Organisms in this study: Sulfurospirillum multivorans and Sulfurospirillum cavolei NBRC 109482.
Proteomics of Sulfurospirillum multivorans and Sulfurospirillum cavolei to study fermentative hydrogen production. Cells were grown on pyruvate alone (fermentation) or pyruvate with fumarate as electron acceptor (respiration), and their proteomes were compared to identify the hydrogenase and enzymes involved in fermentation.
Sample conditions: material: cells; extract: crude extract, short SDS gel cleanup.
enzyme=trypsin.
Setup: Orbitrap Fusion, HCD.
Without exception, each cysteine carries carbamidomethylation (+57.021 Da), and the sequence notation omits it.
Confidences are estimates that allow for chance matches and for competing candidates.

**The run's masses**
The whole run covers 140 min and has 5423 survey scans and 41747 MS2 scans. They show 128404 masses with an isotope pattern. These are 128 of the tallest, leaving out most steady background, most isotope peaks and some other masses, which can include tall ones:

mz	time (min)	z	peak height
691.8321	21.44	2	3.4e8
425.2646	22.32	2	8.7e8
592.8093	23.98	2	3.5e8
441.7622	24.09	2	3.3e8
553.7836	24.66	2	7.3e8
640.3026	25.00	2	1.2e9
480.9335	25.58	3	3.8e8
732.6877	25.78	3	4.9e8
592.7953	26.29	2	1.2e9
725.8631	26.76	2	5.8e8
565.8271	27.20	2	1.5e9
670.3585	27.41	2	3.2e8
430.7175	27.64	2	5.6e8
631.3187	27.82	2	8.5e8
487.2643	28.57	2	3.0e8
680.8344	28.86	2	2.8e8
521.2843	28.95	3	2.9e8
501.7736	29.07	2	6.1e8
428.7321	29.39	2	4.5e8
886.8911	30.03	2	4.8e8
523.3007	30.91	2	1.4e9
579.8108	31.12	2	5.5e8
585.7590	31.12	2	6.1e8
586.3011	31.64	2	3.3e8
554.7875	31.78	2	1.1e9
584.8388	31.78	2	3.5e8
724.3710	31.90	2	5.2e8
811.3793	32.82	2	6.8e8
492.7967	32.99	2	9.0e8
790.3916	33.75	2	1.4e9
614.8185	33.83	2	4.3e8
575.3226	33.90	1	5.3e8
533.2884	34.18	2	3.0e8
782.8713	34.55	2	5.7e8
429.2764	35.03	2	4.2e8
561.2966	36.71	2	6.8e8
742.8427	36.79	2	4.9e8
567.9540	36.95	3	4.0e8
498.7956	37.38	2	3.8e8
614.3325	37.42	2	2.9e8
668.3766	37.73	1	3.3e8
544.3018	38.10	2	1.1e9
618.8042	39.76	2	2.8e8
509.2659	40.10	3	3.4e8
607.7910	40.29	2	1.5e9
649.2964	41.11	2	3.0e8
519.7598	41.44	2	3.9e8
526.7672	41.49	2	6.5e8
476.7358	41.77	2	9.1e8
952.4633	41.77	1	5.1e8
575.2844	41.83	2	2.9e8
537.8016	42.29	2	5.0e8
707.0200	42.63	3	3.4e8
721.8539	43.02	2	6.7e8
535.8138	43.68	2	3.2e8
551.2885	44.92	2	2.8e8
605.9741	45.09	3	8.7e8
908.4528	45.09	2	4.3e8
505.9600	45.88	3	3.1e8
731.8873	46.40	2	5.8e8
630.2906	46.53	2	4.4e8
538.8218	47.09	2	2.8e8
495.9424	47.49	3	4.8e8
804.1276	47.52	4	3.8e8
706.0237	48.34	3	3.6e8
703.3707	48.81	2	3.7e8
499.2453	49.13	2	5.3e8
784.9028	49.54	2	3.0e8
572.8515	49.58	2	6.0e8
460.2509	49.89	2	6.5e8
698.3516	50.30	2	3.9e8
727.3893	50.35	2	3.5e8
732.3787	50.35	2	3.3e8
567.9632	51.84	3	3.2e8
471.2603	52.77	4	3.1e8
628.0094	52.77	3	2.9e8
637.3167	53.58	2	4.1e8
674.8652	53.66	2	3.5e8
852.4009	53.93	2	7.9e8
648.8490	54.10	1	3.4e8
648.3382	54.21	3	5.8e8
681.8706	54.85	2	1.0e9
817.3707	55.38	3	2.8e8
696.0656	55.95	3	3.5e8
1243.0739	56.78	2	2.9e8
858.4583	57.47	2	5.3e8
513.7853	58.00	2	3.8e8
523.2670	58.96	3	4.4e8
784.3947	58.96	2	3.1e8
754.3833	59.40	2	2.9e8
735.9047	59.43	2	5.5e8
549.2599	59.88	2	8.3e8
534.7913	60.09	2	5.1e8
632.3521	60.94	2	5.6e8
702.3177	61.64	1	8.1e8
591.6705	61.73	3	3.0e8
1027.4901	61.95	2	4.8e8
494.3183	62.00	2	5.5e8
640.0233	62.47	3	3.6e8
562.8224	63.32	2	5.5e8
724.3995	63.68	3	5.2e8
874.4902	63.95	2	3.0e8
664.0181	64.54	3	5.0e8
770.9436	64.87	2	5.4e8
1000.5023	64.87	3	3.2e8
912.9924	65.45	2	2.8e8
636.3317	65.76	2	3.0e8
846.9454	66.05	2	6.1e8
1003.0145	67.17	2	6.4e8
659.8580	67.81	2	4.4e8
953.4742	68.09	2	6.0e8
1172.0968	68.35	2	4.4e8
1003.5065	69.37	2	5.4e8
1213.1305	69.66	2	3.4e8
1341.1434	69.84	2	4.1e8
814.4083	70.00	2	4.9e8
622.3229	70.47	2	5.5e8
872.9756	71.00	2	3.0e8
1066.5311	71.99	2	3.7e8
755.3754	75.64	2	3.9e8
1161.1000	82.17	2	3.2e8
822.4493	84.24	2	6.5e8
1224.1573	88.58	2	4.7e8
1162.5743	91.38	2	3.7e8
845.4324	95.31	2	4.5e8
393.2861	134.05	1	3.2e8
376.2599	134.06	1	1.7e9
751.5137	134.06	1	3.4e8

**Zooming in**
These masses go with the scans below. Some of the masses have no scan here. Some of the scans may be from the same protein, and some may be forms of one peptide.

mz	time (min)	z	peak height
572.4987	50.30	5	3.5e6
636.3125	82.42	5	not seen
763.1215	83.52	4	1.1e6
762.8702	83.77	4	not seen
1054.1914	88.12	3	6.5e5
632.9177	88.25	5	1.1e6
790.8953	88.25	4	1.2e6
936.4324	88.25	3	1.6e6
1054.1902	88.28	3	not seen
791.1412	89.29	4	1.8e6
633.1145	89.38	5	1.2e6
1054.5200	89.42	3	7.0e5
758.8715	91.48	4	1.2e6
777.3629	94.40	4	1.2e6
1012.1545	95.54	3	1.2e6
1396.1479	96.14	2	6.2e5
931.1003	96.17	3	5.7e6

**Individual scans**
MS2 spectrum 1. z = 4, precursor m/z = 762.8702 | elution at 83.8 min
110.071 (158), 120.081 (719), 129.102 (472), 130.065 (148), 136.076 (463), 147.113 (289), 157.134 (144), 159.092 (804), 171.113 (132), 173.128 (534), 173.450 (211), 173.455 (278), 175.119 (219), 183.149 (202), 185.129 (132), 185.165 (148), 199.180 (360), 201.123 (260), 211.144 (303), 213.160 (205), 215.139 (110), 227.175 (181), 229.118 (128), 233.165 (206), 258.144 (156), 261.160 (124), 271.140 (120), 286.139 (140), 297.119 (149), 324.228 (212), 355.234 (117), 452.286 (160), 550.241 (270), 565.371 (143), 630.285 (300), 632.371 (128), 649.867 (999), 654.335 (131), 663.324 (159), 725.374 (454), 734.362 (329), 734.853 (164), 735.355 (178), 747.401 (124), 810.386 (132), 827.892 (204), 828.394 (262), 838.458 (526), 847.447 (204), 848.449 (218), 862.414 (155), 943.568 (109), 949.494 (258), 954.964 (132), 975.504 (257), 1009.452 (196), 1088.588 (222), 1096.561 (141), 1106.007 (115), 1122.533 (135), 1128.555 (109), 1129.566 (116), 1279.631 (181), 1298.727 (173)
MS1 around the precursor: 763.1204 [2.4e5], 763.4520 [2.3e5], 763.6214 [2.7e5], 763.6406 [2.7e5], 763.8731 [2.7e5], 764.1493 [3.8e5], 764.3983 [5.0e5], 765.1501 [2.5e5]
Best hit: NGVFHVALPTDGWWGFAALM(ox)DDDEKIK 90%
From: Periplasmic component of nickel/cobalt ECF transporter, NikK (SMUL_1631, A0AA86AMC1)
Ions assigned: 147.11 y1 +K | 862.41 y7 | 1009.45 y8 +M(ox) | 1122.53 y9 +L | 734.85 y13^2 | 827.89 y14^2 +W | 1106.01 y19^2 | 734.36 y26^4 | 271.14 b3 +NGV | 654.34 b6 +FHV | 725.37 b7 +A | 838.46 b8 +L | 129.10 y1-H2O | 1129.57 y10-CH4SO | 810.39 b15-H2O^2 | 954.96 b18-H2O^2 | 110.07 imm. H | 120.08 imm. F | 159.09 imm. W | 735.36 y13^2 isotope | 828.39 y14^2 isotope

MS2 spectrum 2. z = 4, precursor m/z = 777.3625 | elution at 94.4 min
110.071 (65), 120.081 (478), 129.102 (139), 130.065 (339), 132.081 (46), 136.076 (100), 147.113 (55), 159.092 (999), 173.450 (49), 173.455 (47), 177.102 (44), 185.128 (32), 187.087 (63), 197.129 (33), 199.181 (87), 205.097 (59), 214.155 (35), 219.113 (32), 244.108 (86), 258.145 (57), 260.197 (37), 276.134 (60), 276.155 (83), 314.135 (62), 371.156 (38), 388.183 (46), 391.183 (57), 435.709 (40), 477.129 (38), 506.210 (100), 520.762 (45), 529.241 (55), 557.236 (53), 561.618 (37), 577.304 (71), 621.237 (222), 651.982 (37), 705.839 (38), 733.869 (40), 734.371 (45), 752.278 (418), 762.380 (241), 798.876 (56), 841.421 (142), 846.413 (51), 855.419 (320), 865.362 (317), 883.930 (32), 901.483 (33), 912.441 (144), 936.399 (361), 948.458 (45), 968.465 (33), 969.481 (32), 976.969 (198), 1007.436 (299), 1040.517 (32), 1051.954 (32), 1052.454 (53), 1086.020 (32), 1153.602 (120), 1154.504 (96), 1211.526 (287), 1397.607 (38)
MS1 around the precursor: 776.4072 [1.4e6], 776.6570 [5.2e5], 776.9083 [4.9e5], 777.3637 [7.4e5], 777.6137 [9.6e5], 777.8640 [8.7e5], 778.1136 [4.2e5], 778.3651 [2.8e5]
Best hit: ADKN(deam)GVFHVALPTDGWWGFAALMDDDEK 90%
From: Periplasmic component of nickel/cobalt ECF transporter, NikK (SMUL_1631, A0AA86AMC1)
Ions assigned: 147.11 y1 +K | 276.16 y2 +E | 391.18 y3 +D | 506.21 y4 +D | 621.24 y5 +D | 752.28 y6 +M | 865.36 y7 +L | 936.40 y8 +A | 1007.44 y9 +A | 1154.50 y10 +F | 1211.53 y11 +G | 1397.61 y12 +W | 244.11 b5^2 | 435.71 b8^2 +VFH | 969.48 b9 +V | 1040.52 b10 +A | 520.76 b10^2 | 1153.60 b11 +L | 577.30 b11^2 | 733.87 b14^2 +PTD | 762.38 b15^2 +G | 855.42 b16^2 +W | 948.46 b17^2 +W | 976.97 b18^2 +G | 1086.02 b20^2 +FA | 129.10 y1-H2O | 258.15 y2-H2O | 846.41 b16-H2O^2 | 968.47 b18-NH3^2 | 177.10 internal GF-CO | 185.13 internal AL | 205.10 internal GF | 219.11 internal FA | 276.13 internal GFA | 314.14 internal PTD | 371.16 internal PTDG | 477.13 internal MDDD | 557.24 internal PTDGW | 110.07 imm. H | 120.08 imm. F | 159.09 imm. W | 734.37 b14^2 isotope

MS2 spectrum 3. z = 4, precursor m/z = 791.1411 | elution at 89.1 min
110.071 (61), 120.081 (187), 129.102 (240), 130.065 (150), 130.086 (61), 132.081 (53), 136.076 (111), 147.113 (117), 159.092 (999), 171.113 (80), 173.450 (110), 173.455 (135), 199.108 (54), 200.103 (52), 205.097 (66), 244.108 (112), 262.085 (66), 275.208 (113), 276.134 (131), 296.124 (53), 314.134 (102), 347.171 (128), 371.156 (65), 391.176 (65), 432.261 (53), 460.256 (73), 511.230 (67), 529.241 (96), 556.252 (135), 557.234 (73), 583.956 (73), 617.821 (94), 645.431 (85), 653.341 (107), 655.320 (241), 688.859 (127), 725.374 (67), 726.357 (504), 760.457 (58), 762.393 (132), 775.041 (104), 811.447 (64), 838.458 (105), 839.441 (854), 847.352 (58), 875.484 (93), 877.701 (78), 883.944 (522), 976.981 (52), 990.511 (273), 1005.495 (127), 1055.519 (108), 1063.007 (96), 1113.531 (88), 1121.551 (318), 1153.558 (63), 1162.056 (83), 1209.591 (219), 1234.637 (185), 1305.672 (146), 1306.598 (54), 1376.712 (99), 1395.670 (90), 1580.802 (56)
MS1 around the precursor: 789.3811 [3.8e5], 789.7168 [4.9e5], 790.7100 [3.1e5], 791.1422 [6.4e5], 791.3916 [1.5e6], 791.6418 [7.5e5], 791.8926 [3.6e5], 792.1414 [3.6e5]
Best hit: N(deam)GVFHVALPTDGWWGFAALMDDDEKIKK 90%
From: Periplasmic component of nickel/cobalt ECF transporter, NikK (SMUL_1631, A0AA86AMC1)
Ions assigned: 147.11 y1 +K | 275.21 y2 +K | 645.43 y5 +EKI | 760.46 y6 +D | 875.48 y7 +D | 990.51 y8 +D | 1121.55 y9 +M | 1234.64 y10 +L | 617.82 y10^2 | 1305.67 y11 +A | 653.34 y11^2 | 1376.71 y12 +A | 688.86 y12^2 | 762.39 y13^2 +F | 1580.80 y14 +G | 883.94 y15^2 +W | 976.98 y16^2 +W | 1005.50 y17^2 +G | 1063.01 y18^2 +D | 1113.53 y19^2 +T | 1162.06 y20^2 +P | 775.04 y20^3 | 556.25 b5 | 655.32 b6 +V | 726.36 b7 +A | 839.44 b8 +L | 1209.59 b12 | 1395.67 b13 +W | 129.10 y1-H2O | 130.09 y1-NH3 | 811.45 a8 | 171.11 internal VA | 199.11 internal PT | 205.10 internal GF | 244.11 internal GW | 276.13 internal GFA | 296.12 internal PTD-H2O | 314.13 internal PTD | 347.17 internal GFAA | 371.16 internal PTDG | 391.18 internal WGF | 557.23 internal PTDGW | 110.07 imm. H | 120.08 imm. F | 159.09 imm. W

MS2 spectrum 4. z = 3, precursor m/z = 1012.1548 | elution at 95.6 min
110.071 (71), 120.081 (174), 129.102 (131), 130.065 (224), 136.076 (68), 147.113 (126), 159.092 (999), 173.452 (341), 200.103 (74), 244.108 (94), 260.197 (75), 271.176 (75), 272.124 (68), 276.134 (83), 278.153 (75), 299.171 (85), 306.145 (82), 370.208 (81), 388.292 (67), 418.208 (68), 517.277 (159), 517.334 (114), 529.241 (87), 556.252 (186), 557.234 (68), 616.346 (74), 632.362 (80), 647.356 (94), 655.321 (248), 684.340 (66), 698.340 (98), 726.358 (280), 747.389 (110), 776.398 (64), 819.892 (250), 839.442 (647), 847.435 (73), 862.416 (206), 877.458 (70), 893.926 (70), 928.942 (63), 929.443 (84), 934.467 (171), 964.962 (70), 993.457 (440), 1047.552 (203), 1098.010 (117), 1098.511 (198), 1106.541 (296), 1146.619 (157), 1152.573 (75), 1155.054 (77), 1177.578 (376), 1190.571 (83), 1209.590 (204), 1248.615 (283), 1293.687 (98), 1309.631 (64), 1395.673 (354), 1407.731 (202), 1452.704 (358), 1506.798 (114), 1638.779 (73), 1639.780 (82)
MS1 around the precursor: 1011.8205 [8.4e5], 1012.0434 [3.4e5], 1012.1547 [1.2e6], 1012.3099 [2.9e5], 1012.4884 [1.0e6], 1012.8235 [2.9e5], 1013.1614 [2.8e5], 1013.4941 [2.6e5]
Best hit: N(deam)GVFHVALPTDGWWGFAALMDDDEKIK at M+1 90%
From: Periplasmic component of nickel/cobalt ECF transporter, NikK (SMUL_1631, A0AA86AMC1)
Ions assigned: 147.11 y1 +K | 260.20 y2 +I | 388.29 y3 +K | 517.33 y4 +E | 632.36 y5 +D | 747.39 y6 +D | 862.42 y7 +D | 993.46 y8 +M | 1106.54 y9 +L | 1177.58 y10 +A | 1248.62 y11 +A | 1452.70 y13 +GF | 1098.01 y19^2 | 272.12 b3 +N(deam)GV | 556.25 b5 +FH | 655.32 b6 +V | 726.36 b7 +A | 839.44 b8 +L | 1152.57 b11 +PTD | 1209.59 b12 +G | 1395.67 b13 +W | 698.34 b13^2 | 1638.78 b15 +WG | 819.89 b15^2 | 928.94 b17^2 +FA | 129.10 y1-H2O | 244.11 internal GW | 276.13 internal GFA | 557.23 internal PTDGW | 110.07 imm. H | 120.08 imm. F | 159.09 imm. W | 929.44 b17^2 isotope | 1098.51 y19^2 isotope | 1639.78 b15 isotope

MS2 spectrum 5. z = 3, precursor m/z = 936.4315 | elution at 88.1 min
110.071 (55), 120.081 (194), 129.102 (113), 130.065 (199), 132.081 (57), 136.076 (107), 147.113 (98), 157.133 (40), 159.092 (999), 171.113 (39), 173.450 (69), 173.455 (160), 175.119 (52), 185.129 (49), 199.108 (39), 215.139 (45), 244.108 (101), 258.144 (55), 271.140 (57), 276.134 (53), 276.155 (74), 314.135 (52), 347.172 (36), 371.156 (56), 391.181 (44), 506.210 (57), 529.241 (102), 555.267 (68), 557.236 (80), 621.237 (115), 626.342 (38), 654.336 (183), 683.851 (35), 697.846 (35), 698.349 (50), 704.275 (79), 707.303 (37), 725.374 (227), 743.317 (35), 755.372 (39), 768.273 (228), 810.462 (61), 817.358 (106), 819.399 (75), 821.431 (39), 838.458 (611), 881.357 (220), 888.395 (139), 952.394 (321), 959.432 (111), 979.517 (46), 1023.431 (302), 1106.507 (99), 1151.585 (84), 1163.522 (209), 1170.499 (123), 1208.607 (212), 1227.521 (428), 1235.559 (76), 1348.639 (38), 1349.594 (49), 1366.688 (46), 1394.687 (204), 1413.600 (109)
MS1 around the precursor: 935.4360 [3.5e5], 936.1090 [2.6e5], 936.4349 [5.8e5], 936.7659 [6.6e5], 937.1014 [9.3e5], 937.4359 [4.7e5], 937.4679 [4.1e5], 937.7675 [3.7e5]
Compared with scan 1, this peptide measures about 241.18 Da lighter. Recurring here: that scan's b3, b6, b7, b8 and y1. Shifted by that mass, divided by the ion's charge: that scan's y7 to 621.24 (y5 here), y8 to 768.27 (y6 here), y9 to 881.36 (y7 here), y14^2 to 707.30 (y12^2 here).
Best hit: NGVFHVALPTDGWWGFAALM(ox)DDDEK 99%
From: Periplasmic component of nickel/cobalt ECF transporter, NikK (SMUL_1631, A0AA86AMC1)
Ions assigned: 147.11 y1 +K | 276.16 y2 +E | 391.18 y3 +D | 506.21 y4 +D | 621.24 y5 +D | 768.27 y6 +M(ox) | 881.36 y7 +L | 952.39 y8 +A | 1023.43 y9 +A | 1170.50 y10 +F | 1227.52 y11 +G | 1413.60 y12 +W | 707.30 y12^2 | 271.14 b3 +NGV | 555.27 b5 +FH | 654.34 b6 +V | 725.37 b7 +A | 838.46 b8 +L | 1151.59 b11 +PTD | 1208.61 b12 +G | 1394.69 b13 +W | 697.85 b13^2 | 819.40 b15^2 +WG | 129.10 y1-H2O | 258.14 y2-H2O | 704.28 y6-CH4SO | 817.36 y7-CH4SO | 888.40 y8-CH4SO | 959.43 y9-CH4SO | 1106.51 y10-CH4SO | 1163.52 y11-CH4SO | 1349.59 y12-CH4SO | 821.43 b8-NH3 | 626.34 a6 | 810.46 a8 | 1366.69 a13 | 157.13 internal AL-CO | 171.11 internal VA | 185.13 internal AL | 199.11 internal PT | 244.11 internal GW | 276.13 internal GFA | 314.14 internal PTD | 347.17 internal GFAA | 371.16 internal PTDG | 557.24 internal PTDGW | 743.32 internal PTDGWW | 110.07 imm. H | 120.08 imm. F | 159.09 imm. W | 698.35 b13^2 isotope

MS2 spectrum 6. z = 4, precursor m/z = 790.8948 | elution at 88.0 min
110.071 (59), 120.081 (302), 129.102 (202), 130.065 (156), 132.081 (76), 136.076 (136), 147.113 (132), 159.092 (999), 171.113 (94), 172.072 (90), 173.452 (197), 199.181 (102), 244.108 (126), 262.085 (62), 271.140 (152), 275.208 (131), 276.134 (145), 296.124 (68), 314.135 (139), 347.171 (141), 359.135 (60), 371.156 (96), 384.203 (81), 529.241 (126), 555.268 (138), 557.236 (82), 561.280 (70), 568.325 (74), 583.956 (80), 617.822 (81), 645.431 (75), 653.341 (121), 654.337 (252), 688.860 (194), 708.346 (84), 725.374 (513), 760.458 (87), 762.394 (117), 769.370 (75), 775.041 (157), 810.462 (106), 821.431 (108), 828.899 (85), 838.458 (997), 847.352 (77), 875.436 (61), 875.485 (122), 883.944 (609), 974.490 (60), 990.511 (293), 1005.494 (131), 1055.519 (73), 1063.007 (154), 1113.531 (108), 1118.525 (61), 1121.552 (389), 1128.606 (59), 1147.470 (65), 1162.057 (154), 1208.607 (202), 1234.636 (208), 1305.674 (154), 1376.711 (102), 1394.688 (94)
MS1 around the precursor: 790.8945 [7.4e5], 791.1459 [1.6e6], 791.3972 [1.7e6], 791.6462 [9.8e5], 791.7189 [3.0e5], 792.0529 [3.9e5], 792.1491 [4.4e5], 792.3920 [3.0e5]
Relative to scan 3, the neutral mass is about 0.99 Da lighter. Recurring here: that scan's y12^2, y13^2, y15^2, y17^2, y18^2, y19^2, y20^2 and y20^3. Moved by the same mass: that scan's b5 to 555.27, b6 to 654.34, b7 to 725.37, b8 to 838.46, b12 to 1208.61.
Best hit: NGVFHVALPTDGWWGFAALMDDDEKIKK 99%
From: Periplasmic component of nickel/cobalt ECF transporter, NikK (SMUL_1631, A0AA86AMC1)
Ions assigned: 147.11 y1 +K | 275.21 y2 +K | 645.43 y5 +EKI | 760.46 y6 +D | 875.49 y7 +D | 990.51 y8 +D | 1121.55 y9 +M | 561.28 y9^2 | 1234.64 y10 +L | 617.82 y10^2 | 1305.67 y11 +A | 653.34 y11^2 | 1376.71 y12 +A | 688.86 y12^2 | 762.39 y13^2 +F | 883.94 y15^2 +WG | 1005.49 y17^2 +GW | 1063.01 y18^2 +D | 1113.53 y19^2 +T | 1162.06 y20^2 +P | 775.04 y20^3 | 172.07 b2 +NG | 271.14 b3 +V | 555.27 b5 +FH | 654.34 b6 +V | 725.37 b7 +A | 838.46 b8 +L | 1208.61 b12 | 1394.69 b13 +W | 129.10 y1-H2O | 875.44 y15-NH3^2 | 708.35 b7-NH3 | 821.43 b8-NH3 | 810.46 a8 | 171.11 internal VA | 244.11 internal GW | 276.13 internal GFA | 296.12 internal PTD-H2O | 314.14 internal PTD | 347.17 internal GFAA | 359.14 internal DGW | 371.16 internal PTDG | 384.20 internal VFH | 557.24 internal PTDGW | 110.07 imm. H | 120.08 imm. F | 159.09 imm. W

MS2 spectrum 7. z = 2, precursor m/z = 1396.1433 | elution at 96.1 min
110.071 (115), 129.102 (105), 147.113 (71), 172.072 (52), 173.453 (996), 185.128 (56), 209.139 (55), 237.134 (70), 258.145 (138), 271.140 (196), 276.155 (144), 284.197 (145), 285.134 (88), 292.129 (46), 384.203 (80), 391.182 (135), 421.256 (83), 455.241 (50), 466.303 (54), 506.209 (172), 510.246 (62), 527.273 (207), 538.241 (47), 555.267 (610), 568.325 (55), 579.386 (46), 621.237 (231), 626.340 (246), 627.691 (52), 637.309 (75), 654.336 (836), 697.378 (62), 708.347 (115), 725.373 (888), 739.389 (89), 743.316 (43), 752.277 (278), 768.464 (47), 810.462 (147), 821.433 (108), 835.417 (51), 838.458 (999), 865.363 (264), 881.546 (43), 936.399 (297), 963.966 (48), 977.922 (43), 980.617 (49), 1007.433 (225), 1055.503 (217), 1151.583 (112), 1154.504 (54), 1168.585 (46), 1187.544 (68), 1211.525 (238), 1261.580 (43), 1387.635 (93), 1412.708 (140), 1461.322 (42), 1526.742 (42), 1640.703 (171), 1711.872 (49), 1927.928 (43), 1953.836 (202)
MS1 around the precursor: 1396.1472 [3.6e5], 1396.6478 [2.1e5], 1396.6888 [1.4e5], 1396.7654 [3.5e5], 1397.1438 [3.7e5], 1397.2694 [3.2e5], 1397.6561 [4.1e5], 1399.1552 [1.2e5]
Relative to scan 5, this peptide measures about 16.00 Da lighter. Recurring here: that scan's b7, b8, b11, y1, y2, y3, y4 and y5. Moved by the same mass: scan 5's y6 to 752.28, y7 to 865.36, y8 to 936.40, y9 to 1007.43, y10 to 1154.50.
Best hit: NGVFHVALPTDGWWGFAALMDDDEK 99%
From: Periplasmic component of nickel/cobalt ECF transporter, NikK (SMUL_1631, A0AA86AMC1)
Ions assigned: 147.11 y1 +K | 276.16 y2 +E | 391.18 y3 +D | 506.21 y4 +D | 621.24 y5 +D | 752.28 y6 +M | 865.36 y7 +L | 936.40 y8 +A | 1007.43 y9 +A | 1154.50 y10 +F | 1211.53 y11 +G | 1640.70 y14 +GWW | 1953.84 y17 +PTD | 1187.54 y21^2 | 172.07 b2 +NG | 271.14 b3 +V | 555.27 b5 +FH | 654.34 b6 +V | 725.37 b7 +A | 838.46 b8 +L | 1151.58 b11 +PTD | 963.97 b18^2 | 129.10 y1-H2O | 258.15 y2-H2O | 538.24 b5-NH3 | 637.31 b6-NH3 | 708.35 b7-NH3 | 821.43 b8-NH3 | 527.27 a5 | 626.34 a6 | 697.38 a7 | 810.46 a8 | 1387.64 p-NH3^2 | 185.13 internal AL | 209.14 internal HV-CO | 237.13 internal HV | 284.20 internal VAL | 285.13 internal FH | 384.20 internal VFH | 421.26 internal HVAL | 455.24 internal FHVA | 743.32 internal PTDGWW | 110.07 imm. H

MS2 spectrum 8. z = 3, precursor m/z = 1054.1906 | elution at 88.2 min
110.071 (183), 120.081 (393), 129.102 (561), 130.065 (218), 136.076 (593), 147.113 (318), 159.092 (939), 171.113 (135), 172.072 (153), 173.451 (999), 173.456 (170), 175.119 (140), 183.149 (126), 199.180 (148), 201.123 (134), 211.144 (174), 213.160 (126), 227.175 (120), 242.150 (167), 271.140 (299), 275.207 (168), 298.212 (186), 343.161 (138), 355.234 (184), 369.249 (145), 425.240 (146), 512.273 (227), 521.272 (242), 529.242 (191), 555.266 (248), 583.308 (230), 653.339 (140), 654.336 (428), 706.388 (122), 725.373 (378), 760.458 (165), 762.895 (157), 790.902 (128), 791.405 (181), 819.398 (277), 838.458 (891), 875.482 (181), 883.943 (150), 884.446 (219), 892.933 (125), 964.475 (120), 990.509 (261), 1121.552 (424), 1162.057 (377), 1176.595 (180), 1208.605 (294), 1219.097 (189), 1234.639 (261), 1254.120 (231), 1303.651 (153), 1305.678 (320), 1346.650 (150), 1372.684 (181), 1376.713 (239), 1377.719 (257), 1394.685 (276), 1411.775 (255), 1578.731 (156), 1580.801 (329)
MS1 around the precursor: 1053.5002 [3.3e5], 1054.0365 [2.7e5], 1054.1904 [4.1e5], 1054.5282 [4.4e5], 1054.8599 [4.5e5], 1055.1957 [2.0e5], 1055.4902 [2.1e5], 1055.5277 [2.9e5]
Same neutral mass as scan 6, at another charge and at about the same time. The peaks in common include that scan's y8, y9, y10, y11, y11^2, y12, y15^2 and y20^2.
Best hit: NGVFHVALPTDGWWGFAALMDDDEKIKK 99%
From: Periplasmic component of nickel/cobalt ECF transporter, NikK (SMUL_1631, A0AA86AMC1)
Ions assigned: 147.11 y1 +K | 275.21 y2 +K | 760.46 y6 | 875.48 y7 +D | 990.51 y8 +D | 1121.55 y9 +M | 1234.64 y10 +L | 1305.68 y11 +A | 653.34 y11^2 | 1376.71 y12 +A | 1580.80 y14 +GF | 883.94 y15^2 +W | 1162.06 y20^2 | 1254.12 y22^2 +AL | 1303.65 y23^2 +V | 172.07 b2 +NG | 271.14 b3 +V | 555.27 b5 +FH | 654.34 b6 +V | 725.37 b7 +A | 838.46 b8 +L | 1208.61 b12 | 1394.69 b13 +W | 819.40 b15^2 +WG | 892.93 b16^2 +F | 129.10 y1-H2O | 171.11 internal VA | 183.15 internal LP-CO | 211.14 internal LP | 110.07 imm. H | 120.08 imm. F | 159.09 imm. W | 884.45 y15^2 isotope | 1377.72 y12 isotope

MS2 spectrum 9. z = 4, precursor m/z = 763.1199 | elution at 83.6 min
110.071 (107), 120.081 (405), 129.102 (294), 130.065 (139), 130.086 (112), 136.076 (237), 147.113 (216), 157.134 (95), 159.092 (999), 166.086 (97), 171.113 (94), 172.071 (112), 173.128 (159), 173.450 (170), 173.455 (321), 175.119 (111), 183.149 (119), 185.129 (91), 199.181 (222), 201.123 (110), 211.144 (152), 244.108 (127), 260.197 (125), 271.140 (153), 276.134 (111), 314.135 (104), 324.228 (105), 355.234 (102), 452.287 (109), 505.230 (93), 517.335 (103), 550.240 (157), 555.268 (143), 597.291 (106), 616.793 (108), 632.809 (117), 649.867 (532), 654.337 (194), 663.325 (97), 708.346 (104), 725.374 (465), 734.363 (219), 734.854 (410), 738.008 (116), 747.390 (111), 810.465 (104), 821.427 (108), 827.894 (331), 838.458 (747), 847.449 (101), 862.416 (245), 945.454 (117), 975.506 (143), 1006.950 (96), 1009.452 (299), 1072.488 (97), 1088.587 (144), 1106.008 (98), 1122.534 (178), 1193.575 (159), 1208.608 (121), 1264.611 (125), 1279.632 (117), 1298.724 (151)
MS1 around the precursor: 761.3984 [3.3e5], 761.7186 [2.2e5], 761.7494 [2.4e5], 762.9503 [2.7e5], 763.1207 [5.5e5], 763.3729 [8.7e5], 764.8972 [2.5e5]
Best hit: NGVFHVALPTDGWWGFAALM(ox)DDDEKIK at M+1 99%
From: Periplasmic component of nickel/cobalt ECF transporter, NikK (SMUL_1631, A0AA86AMC1)
Ions assigned: 147.11 y1 +K | 260.20 y2 +I | 517.34 y4 +EK | 747.39 y6 +DD | 862.42 y7 +D | 1009.45 y8 +M(ox) | 505.23 y8^2 | 1122.53 y9 +L | 1193.58 y10 +A | 597.29 y10^2 | 1264.61 y11 +A | 632.81 y11^2 | 734.85 y13^2 +GF | 827.89 y14^2 +W | 1006.95 y17^2 +DGW | 1106.01 y19^2 +PT | 734.36 y26^4 | 172.07 b2 +NG | 271.14 b3 +V | 555.27 b5 +FH | 654.34 b6 +V | 725.37 b7 +A | 838.46 b8 +L | 1208.61 b12 | 129.10 y1-H2O | 130.09 y1-NH3 | 945.45 y8-CH4SO | 708.35 b7-NH3 | 821.43 b8-NH3 | 810.47 a8 | 157.13 internal AL-CO | 171.11 internal VA | 183.15 internal LP-CO | 185.13 internal AL | 211.14 internal LP | 244.11 internal GW | 276.13 internal GFA | 314.14 internal PTD | 110.07 imm. H | 120.08 imm. F | 159.09 imm. W

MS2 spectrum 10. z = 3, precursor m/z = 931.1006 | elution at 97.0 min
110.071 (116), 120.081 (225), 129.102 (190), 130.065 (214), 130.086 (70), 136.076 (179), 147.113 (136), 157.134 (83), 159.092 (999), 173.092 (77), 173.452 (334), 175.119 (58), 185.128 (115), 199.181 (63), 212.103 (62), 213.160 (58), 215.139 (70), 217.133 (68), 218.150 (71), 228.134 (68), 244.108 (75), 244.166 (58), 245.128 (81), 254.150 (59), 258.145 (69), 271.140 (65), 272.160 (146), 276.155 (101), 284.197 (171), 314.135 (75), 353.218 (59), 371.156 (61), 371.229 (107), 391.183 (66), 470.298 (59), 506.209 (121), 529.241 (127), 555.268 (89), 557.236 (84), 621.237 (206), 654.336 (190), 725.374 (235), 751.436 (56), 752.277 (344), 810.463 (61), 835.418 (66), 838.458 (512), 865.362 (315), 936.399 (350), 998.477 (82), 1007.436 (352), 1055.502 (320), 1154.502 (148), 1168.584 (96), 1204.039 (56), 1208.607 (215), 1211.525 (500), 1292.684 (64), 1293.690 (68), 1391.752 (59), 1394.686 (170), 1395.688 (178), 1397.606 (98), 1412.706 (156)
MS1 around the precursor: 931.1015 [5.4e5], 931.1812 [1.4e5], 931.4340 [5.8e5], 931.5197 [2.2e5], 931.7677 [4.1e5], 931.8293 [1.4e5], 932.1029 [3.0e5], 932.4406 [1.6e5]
The same neutral mass as scan 7, at another charge. Recurring here: scan 7's y4, y5, y6, y7, y8, y9, y10 and y11.
Best hit: NGVFHVALPTDGWWGFAALMDDDEK 99%
From: Periplasmic component of nickel/cobalt ECF transporter, NikK (SMUL_1631, A0AA86AMC1)
Ions assigned: 147.11 y1 +K | 276.16 y2 +E | 391.18 y3 +D | 506.21 y4 +D | 621.24 y5 +D | 752.28 y6 +M | 865.36 y7 +L | 936.40 y8 +A | 1007.44 y9 +A | 1154.50 y10 +F | 1211.53 y11 +G | 1397.61 y12 +W | 271.14 b3 +NGV | 555.27 b5 +FH | 654.34 b6 +V | 725.37 b7 +A | 838.46 b8 +L | 1208.61 b12 | 1394.69 b13 +W | 129.10 y1-H2O | 130.09 y1-NH3 | 258.15 y2-H2O | 810.46 a8 | 244.11 internal GW | 314.14 internal PTD | 371.16 internal PTDG | 557.24 internal PTDGW | 110.07 imm. H | 120.08 imm. F | 159.09 imm. W | 1395.69 b13 isotope
Probable second peptide in the scan: ALVLNSIGLVTALNPFIGYENSTSVAK (3+), giving 185.13 b2 | 218.15 y2 | 284.20 b3 | 835.42 y8 | 998.48 y9 | 1055.50 y10 | 1168.58 y11 | 1412.71 y13

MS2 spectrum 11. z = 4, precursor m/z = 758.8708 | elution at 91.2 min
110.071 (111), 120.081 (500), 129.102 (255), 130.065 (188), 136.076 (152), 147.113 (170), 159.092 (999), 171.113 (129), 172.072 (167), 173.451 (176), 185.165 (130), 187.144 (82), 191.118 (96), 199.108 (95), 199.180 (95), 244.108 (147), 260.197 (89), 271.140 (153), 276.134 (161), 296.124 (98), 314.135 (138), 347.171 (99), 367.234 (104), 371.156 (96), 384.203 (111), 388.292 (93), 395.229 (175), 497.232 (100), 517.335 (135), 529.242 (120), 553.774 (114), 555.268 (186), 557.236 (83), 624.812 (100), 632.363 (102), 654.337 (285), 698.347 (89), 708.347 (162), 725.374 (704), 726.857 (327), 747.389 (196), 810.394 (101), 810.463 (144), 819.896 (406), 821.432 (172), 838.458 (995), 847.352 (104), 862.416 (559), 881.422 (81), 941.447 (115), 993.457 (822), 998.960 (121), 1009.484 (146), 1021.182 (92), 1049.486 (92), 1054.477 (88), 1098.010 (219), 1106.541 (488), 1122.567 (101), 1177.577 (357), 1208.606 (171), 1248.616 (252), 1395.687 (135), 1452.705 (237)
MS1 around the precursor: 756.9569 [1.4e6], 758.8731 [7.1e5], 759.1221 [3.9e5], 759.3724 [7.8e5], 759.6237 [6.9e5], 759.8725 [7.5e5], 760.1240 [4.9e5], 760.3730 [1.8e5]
Compared with scan 1, the neutral mass is about 16.00 Da lighter. The peaks in common include scan 1's b3, b6, b7, b8, y1 and y7. Moved by the same mass, divided by the ion's charge: that scan's y8 to 993.46, y9 to 1106.54, y13^2 to 726.86, y14^2 to 819.90, y19^2 to 1098.01.
Best hit: NGVFHVALPTDGWWGFAALMDDDEKIK 99%
From: Periplasmic component of nickel/cobalt ECF transporter, NikK (SMUL_1631, A0AA86AMC1)
Ions assigned: 147.11 y1 +K | 260.20 y2 +I | 388.29 y3 +K | 517.34 y4 +E | 632.36 y5 +D | 747.39 y6 +D | 862.42 y7 +D | 993.46 y8 +M | 497.23 y8^2 | 1106.54 y9 +L | 553.77 y9^2 | 1177.58 y10 +A | 1248.62 y11 +A | 624.81 y11^2 | 1395.69 y12 +F | 698.35 y12^2 | 1452.71 y13 +G | 726.86 y13^2 | 819.90 y14^2 +W | 941.45 y16^2 +GW | 998.96 y17^2 +D | 1049.49 y18^2 +T | 1098.01 y19^2 +P | 172.07 b2 +NG | 271.14 b3 +V | 555.27 b5 +FH | 654.34 b6 +V | 725.37 b7 +A | 838.46 b8 +L | 1208.61 b12 | 129.10 y1-H2O | 708.35 b7-NH3 | 821.43 b8-NH3 | 810.39 b15-H2O^2 | 810.46 a8 | 171.11 internal VA | 199.11 internal PT | 244.11 internal GW | 276.13 internal GFA | 296.12 internal PTD-H2O | 314.14 internal PTD | 347.17 internal GFAA | 371.16 internal PTDG | 384.20 internal VFH | 557.24 internal PTDGW | 110.07 imm. H | 120.08 imm. F | 159.09 imm. W

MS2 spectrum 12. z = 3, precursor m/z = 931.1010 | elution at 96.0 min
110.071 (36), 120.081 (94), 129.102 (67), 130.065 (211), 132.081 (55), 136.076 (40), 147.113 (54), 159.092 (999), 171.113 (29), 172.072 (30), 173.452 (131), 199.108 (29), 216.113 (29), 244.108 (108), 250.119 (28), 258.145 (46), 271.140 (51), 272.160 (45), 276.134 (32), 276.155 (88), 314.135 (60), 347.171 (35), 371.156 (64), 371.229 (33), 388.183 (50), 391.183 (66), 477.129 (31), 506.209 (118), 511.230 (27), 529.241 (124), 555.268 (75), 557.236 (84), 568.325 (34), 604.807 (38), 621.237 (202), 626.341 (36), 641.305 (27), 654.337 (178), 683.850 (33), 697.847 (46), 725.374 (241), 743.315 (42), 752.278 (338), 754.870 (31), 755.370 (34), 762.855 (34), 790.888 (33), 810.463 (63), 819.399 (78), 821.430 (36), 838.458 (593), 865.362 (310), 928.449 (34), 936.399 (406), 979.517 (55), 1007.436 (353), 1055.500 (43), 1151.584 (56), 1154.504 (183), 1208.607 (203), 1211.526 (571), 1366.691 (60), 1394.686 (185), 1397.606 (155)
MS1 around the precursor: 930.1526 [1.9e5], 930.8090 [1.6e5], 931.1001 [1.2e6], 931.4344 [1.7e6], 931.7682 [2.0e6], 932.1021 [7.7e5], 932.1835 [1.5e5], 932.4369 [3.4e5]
The same precursor as scan 10. The peaks in common include that scan's y5, y6, y7, y8, y9, y10, y11 and y12.
Best hit: NGVFHVALPTDGWWGFAALMDDDEK 99%
From: Periplasmic component of nickel/cobalt ECF transporter, NikK (SMUL_1631, A0AA86AMC1)
Ions assigned: 147.11 y1 +K | 276.16 y2 +E | 391.18 y3 +D | 506.21 y4 +D | 621.24 y5 +D | 752.28 y6 +M | 865.36 y7 +L | 936.40 y8 +A | 1007.44 y9 +A | 1154.50 y10 +F | 1211.53 y11 +G | 1397.61 y12 +W | 172.07 b2 +NG | 271.14 b3 +V | 555.27 b5 +FH | 654.34 b6 +V | 725.37 b7 +A | 838.46 b8 +L | 1151.58 b11 +PTD | 1208.61 b12 +G | 604.81 b12^2 | 1394.69 b13 +W | 697.85 b13^2 | 790.89 b14^2 +W | 819.40 b15^2 +G | 928.45 b17^2 +FA | 129.10 y1-H2O | 258.15 y2-H2O | 821.43 b8-NH3 | 626.34 a6 | 810.46 a8 | 1366.69 a13 | 171.11 internal VA | 199.11 internal PT | 216.11 internal GW-CO | 244.11 internal GW | 276.13 internal GFA | 314.14 internal PTD | 347.17 internal GFAA | 371.16 internal PTDG | 477.13 internal MDDD | 557.24 internal PTDGW | 743.32 internal PTDGWW | 110.07 imm. H | 120.08 imm. F | 159.09 imm. W

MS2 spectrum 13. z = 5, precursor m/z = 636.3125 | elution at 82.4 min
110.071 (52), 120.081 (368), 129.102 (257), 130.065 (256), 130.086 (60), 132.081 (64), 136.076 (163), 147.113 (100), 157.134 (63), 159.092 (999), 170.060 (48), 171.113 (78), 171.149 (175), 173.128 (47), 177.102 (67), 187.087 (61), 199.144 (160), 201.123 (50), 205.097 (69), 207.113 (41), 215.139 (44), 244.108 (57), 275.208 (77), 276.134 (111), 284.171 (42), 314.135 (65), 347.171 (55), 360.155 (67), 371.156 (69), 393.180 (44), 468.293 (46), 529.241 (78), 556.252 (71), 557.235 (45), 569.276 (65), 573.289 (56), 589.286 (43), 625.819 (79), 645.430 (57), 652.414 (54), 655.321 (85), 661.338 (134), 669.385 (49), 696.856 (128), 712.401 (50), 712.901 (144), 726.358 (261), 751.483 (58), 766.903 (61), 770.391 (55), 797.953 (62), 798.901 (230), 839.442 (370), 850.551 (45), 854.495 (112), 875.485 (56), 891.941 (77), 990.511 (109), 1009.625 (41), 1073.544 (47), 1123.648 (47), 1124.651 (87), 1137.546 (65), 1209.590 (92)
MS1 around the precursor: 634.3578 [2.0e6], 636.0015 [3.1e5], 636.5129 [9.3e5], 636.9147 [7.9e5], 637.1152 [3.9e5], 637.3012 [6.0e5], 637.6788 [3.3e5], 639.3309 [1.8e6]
Against scan 3, the neutral mass is about 15.99 Da heavier. The peaks in common include that scan's b7, b8, b12, y1, y2, y5, y7 and y8. Shifted by that mass, divided by the ion's charge: scan 3's y9 to 1137.55, y10^2 to 625.82, y11^2 to 661.34, y12^2 to 696.86, y13^2 to 770.39.
Best hit: N(deam)GVFHVALPTDGWWGFAALM(ox)DDDEKIKK 95%
From: Periplasmic component of nickel/cobalt ECF transporter, NikK (SMUL_1631, A0AA86AMC1)
Ions assigned: 147.11 y1 +K | 275.21 y2 +K | 645.43 y5 +EKI | 875.49 y7 +DD | 990.51 y8 +D | 1137.55 y9 +M(ox) | 569.28 y9^2 | 625.82 y10^2 +L | 661.34 y11^2 +A | 696.86 y12^2 +A | 770.39 y13^2 +F | 798.90 y14^2 +G | 891.94 y15^2 +W | 556.25 b5 | 655.32 b6 +V | 726.36 b7 +A | 839.44 b8 +L | 1209.59 b12 | 129.10 y1-H2O | 130.09 y1-NH3 | 1073.54 y9-CH4SO | 766.90 y14-CH4SO^2 | 171.11 internal VA | 177.10 internal GF-CO | 205.10 internal GF | 244.11 internal GW | 276.13 internal GFA | 314.14 internal PTD | 347.17 internal GFAA | 371.16 internal PTDG | 557.24 internal PTDGW | 110.07 imm. H | 120.08 imm. F | 159.09 imm. W

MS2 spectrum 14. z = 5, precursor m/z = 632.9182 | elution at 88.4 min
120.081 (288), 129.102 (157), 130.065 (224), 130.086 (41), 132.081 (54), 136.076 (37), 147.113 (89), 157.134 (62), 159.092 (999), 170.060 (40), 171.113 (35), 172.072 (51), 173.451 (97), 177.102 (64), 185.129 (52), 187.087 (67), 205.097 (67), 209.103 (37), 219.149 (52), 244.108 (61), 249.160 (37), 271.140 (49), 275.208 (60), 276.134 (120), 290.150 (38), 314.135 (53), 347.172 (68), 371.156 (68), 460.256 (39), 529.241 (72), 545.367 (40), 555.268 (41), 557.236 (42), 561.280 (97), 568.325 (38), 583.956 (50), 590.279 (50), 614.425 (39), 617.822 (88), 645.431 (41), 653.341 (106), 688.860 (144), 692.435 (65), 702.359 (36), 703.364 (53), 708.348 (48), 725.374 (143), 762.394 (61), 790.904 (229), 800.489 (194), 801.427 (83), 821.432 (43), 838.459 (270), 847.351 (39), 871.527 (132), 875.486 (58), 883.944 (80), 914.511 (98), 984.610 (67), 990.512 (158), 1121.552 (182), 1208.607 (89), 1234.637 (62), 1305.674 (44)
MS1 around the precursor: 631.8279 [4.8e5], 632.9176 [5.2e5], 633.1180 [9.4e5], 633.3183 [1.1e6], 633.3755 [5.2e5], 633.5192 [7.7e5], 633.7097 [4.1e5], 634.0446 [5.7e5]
The same neutral mass as scan 6, in a different charge state and at about the same time. Recurring here: that scan's y9^2, y10, y10^2, y11, y11^2, y12^2, y13^2 and y15^2.
Best hit: NGVFHVALPTDGWWGFAALMDDDEKIKK 99%
From: Periplasmic component of nickel/cobalt ECF transporter, NikK (SMUL_1631, A0AA86AMC1)
Ions assigned: 147.11 y1 +K | 275.21 y2 +K | 645.43 y5 +EKI | 875.49 y7 +DD | 990.51 y8 +D | 1121.55 y9 +M | 561.28 y9^2 | 1234.64 y10 +L | 617.82 y10^2 | 1305.67 y11 +A | 653.34 y11^2 | 688.86 y12^2 +A | 762.39 y13^2 +F | 790.90 y14^2 +G | 883.94 y15^2 +W | 172.07 b2 +NG | 271.14 b3 +V | 555.27 b5 +FH | 725.37 b7 +VA | 838.46 b8 +L | 1208.61 b12 | 129.10 y1-H2O | 130.09 y1-NH3 | 708.35 b7-NH3 | 821.43 b8-NH3 | 157.13 internal AL-CO | 171.11 internal VA | 177.10 internal GF-CO | 185.13 internal AL | 205.10 internal GF | 244.11 internal GW | 276.13 internal GFA | 290.15 internal FAA | 314.14 internal PTD | 347.17 internal GFAA | 371.16 internal PTDG | 557.24 internal PTDGW | 120.08 imm. F | 159.09 imm. W
Probable second peptide in the scan: FVGVGGQGVILAGEILAVAK (3+), giving 460.26 b5 | 614.43 y6 | 702.36 b8 | 800.49 y8 | 801.43 b9 | 871.53 y9 | 914.51 b10 | 984.61 y10

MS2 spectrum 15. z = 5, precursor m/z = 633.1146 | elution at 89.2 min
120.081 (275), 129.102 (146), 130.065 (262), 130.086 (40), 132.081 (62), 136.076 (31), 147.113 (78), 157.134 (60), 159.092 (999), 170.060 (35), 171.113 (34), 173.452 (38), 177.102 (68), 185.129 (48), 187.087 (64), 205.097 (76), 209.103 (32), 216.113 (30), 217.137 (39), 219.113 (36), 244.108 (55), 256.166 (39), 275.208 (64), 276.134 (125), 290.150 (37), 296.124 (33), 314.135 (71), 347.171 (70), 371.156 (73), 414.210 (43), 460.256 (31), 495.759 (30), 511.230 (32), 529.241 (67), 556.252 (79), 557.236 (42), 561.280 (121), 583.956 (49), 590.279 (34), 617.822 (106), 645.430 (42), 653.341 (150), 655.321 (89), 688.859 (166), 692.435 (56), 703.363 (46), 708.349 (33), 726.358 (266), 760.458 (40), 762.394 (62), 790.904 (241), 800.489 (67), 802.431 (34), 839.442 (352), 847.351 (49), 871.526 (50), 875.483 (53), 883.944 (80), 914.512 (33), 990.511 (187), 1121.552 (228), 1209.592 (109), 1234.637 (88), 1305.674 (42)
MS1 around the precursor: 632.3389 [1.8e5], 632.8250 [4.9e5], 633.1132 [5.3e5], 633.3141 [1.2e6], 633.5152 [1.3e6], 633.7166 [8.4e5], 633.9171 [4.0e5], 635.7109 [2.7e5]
Same neutral mass as scan 3, in a different charge state and at about the same time. The peaks in common include scan 3's y9, y10, y10^2, y11, y11^2, y12^2, y13^2 and y15^2.
Best hit: N(deam)GVFHVALPTDGWWGFAALMDDDEKIKK 95%
From: Periplasmic component of nickel/cobalt ECF transporter, NikK (SMUL_1631, A0AA86AMC1)
Ions assigned: 147.11 y1 +K | 275.21 y2 +K | 645.43 y5 +EKI | 760.46 y6 +D | 875.48 y7 +D | 990.51 y8 +D | 495.76 y8^2 | 1121.55 y9 +M | 561.28 y9^2 | 1234.64 y10 +L | 617.82 y10^2 | 1305.67 y11 +A | 653.34 y11^2 | 688.86 y12^2 +A | 762.39 y13^2 +F | 790.90 y14^2 +G | 883.94 y15^2 +W | 556.25 b5 | 655.32 b6 +V | 726.36 b7 +A | 839.44 b8 +L | 1209.59 b12 | 129.10 y1-H2O | 130.09 y1-NH3 | 708.35 b7-H2O | 157.13 internal AL-CO | 171.11 internal VA | 177.10 internal GF-CO | 185.13 internal AL | 205.10 internal GF | 216.11 internal GW-CO | 219.11 internal FA | 244.11 internal GW | 256.17 internal AAL | 276.13 internal GFA | 290.15 internal FAA | 296.12 internal PTD-H2O | 314.14 internal PTD | 347.17 internal GFAA | 371.16 internal PTDG | 557.24 internal PTDGW | 120.08 imm. F | 159.09 imm. W

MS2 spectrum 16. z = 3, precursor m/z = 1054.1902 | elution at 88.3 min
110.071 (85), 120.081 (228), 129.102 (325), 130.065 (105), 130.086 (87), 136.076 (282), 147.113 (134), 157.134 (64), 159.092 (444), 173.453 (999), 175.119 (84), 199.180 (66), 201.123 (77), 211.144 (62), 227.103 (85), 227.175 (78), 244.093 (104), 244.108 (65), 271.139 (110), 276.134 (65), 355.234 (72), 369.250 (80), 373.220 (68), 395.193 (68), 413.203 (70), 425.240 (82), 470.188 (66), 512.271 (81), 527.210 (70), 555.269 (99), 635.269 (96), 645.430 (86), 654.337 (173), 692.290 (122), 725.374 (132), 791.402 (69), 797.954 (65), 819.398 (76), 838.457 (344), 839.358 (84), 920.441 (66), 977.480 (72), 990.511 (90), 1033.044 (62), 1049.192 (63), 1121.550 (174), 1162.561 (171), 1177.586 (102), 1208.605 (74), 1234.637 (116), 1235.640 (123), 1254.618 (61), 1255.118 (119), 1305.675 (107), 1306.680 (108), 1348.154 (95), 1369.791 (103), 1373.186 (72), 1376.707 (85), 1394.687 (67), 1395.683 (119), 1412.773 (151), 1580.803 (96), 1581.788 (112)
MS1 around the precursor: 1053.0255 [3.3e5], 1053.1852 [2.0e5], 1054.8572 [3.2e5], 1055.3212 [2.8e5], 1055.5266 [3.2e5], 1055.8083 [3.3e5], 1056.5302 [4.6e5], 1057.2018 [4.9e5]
Same precursor as scan 8 and at about the same time. Recurring here: scan 8's b15^2, y1, y8, y9, y10, y11, y12 and y14.
Best hit: NGVFHVALPTDGWWGFAALMDDDEKIKK 99%
From: Periplasmic component of nickel/cobalt ECF transporter, NikK (SMUL_1631, A0AA86AMC1)
Ions assigned: 147.11 y1 +K | 645.43 y5 | 990.51 y8 +DDD | 1121.55 y9 +M | 1234.64 y10 +L | 1305.68 y11 +A | 1376.71 y12 +A | 1580.80 y14 +GF | 271.14 b3 +NGV | 555.27 b5 +FH | 654.34 b6 +V | 725.37 b7 +A | 838.46 b8 +L | 1208.61 b12 | 1394.69 b13 +W | 819.40 b15^2 +WG | 129.10 y1-H2O | 130.09 y1-NH3 | 276.13 internal GFA | 110.07 imm. H | 120.08 imm. F | 159.09 imm. W | 1235.64 y10 isotope | 1306.68 y11 isotope

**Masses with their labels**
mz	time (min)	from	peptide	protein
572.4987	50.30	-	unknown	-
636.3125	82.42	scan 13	N(deam)GVFHVALPTDGWWGFAALM(ox)DDDEKIKK	Periplasmic component of nickel/cobalt ECF transporter, NikK (A0AA86AMC1)
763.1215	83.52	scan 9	NGVFHVALPTDGWWGFAALM(ox)DDDEKIK at M+1	Periplasmic component of nickel/cobalt ECF transporter, NikK (A0AA86AMC1)
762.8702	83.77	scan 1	NGVFHVALPTDGWWGFAALM(ox)DDDEKIK	Periplasmic component of nickel/cobalt ECF transporter, NikK (A0AA86AMC1)
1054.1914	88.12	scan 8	NGVFHVALPTDGWWGFAALMDDDEKIKK	Periplasmic component of nickel/cobalt ECF transporter, NikK (A0AA86AMC1)
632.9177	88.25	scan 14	NGVFHVALPTDGWWGFAALMDDDEKIKK	Periplasmic component of nickel/cobalt ECF transporter, NikK (A0AA86AMC1)
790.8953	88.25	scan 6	NGVFHVALPTDGWWGFAALMDDDEKIKK	Periplasmic component of nickel/cobalt ECF transporter, NikK (A0AA86AMC1)
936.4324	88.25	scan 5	NGVFHVALPTDGWWGFAALM(ox)DDDEK	Periplasmic component of nickel/cobalt ECF transporter, NikK (A0AA86AMC1)
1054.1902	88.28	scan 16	NGVFHVALPTDGWWGFAALMDDDEKIKK	Periplasmic component of nickel/cobalt ECF transporter, NikK (A0AA86AMC1)
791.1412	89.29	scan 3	N(deam)GVFHVALPTDGWWGFAALMDDDEKIKK	Periplasmic component of nickel/cobalt ECF transporter, NikK (A0AA86AMC1)
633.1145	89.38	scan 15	N(deam)GVFHVALPTDGWWGFAALMDDDEKIKK	Periplasmic component of nickel/cobalt ECF transporter, NikK (A0AA86AMC1)
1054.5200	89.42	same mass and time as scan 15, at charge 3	N(deam)GVFHVALPTDGWWGFAALMDDDEKIKK	Periplasmic component of nickel/cobalt ECF transporter, NikK (A0AA86AMC1)
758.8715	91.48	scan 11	NGVFHVALPTDGWWGFAALMDDDEKIK	Periplasmic component of nickel/cobalt ECF transporter, NikK (A0AA86AMC1)
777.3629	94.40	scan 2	ADKN(deam)GVFHVALPTDGWWGFAALMDDDEK	Periplasmic component of nickel/cobalt ECF transporter, NikK (A0AA86AMC1)
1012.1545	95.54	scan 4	N(deam)GVFHVALPTDGWWGFAALMDDDEKIK at M+1	Periplasmic component of nickel/cobalt ECF transporter, NikK (A0AA86AMC1)
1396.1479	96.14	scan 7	NGVFHVALPTDGWWGFAALMDDDEK	Periplasmic component of nickel/cobalt ECF transporter, NikK (A0AA86AMC1)
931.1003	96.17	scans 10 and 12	NGVFHVALPTDGWWGFAALMDDDEK	Periplasmic component of nickel/cobalt ECF transporter, NikK (A0AA86AMC1)

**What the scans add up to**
- Scans 1, 2, 3, 4, 5, 6, 7, 8, 9, 10, 11, 12, 13, 14, 15 and 16: 4 peptides of Periplasmic component of nickel/cobalt ECF transporter, NikK (SMUL_1631, A0AA86AMC1). These scans cover residues 197-227 of its 248 residues.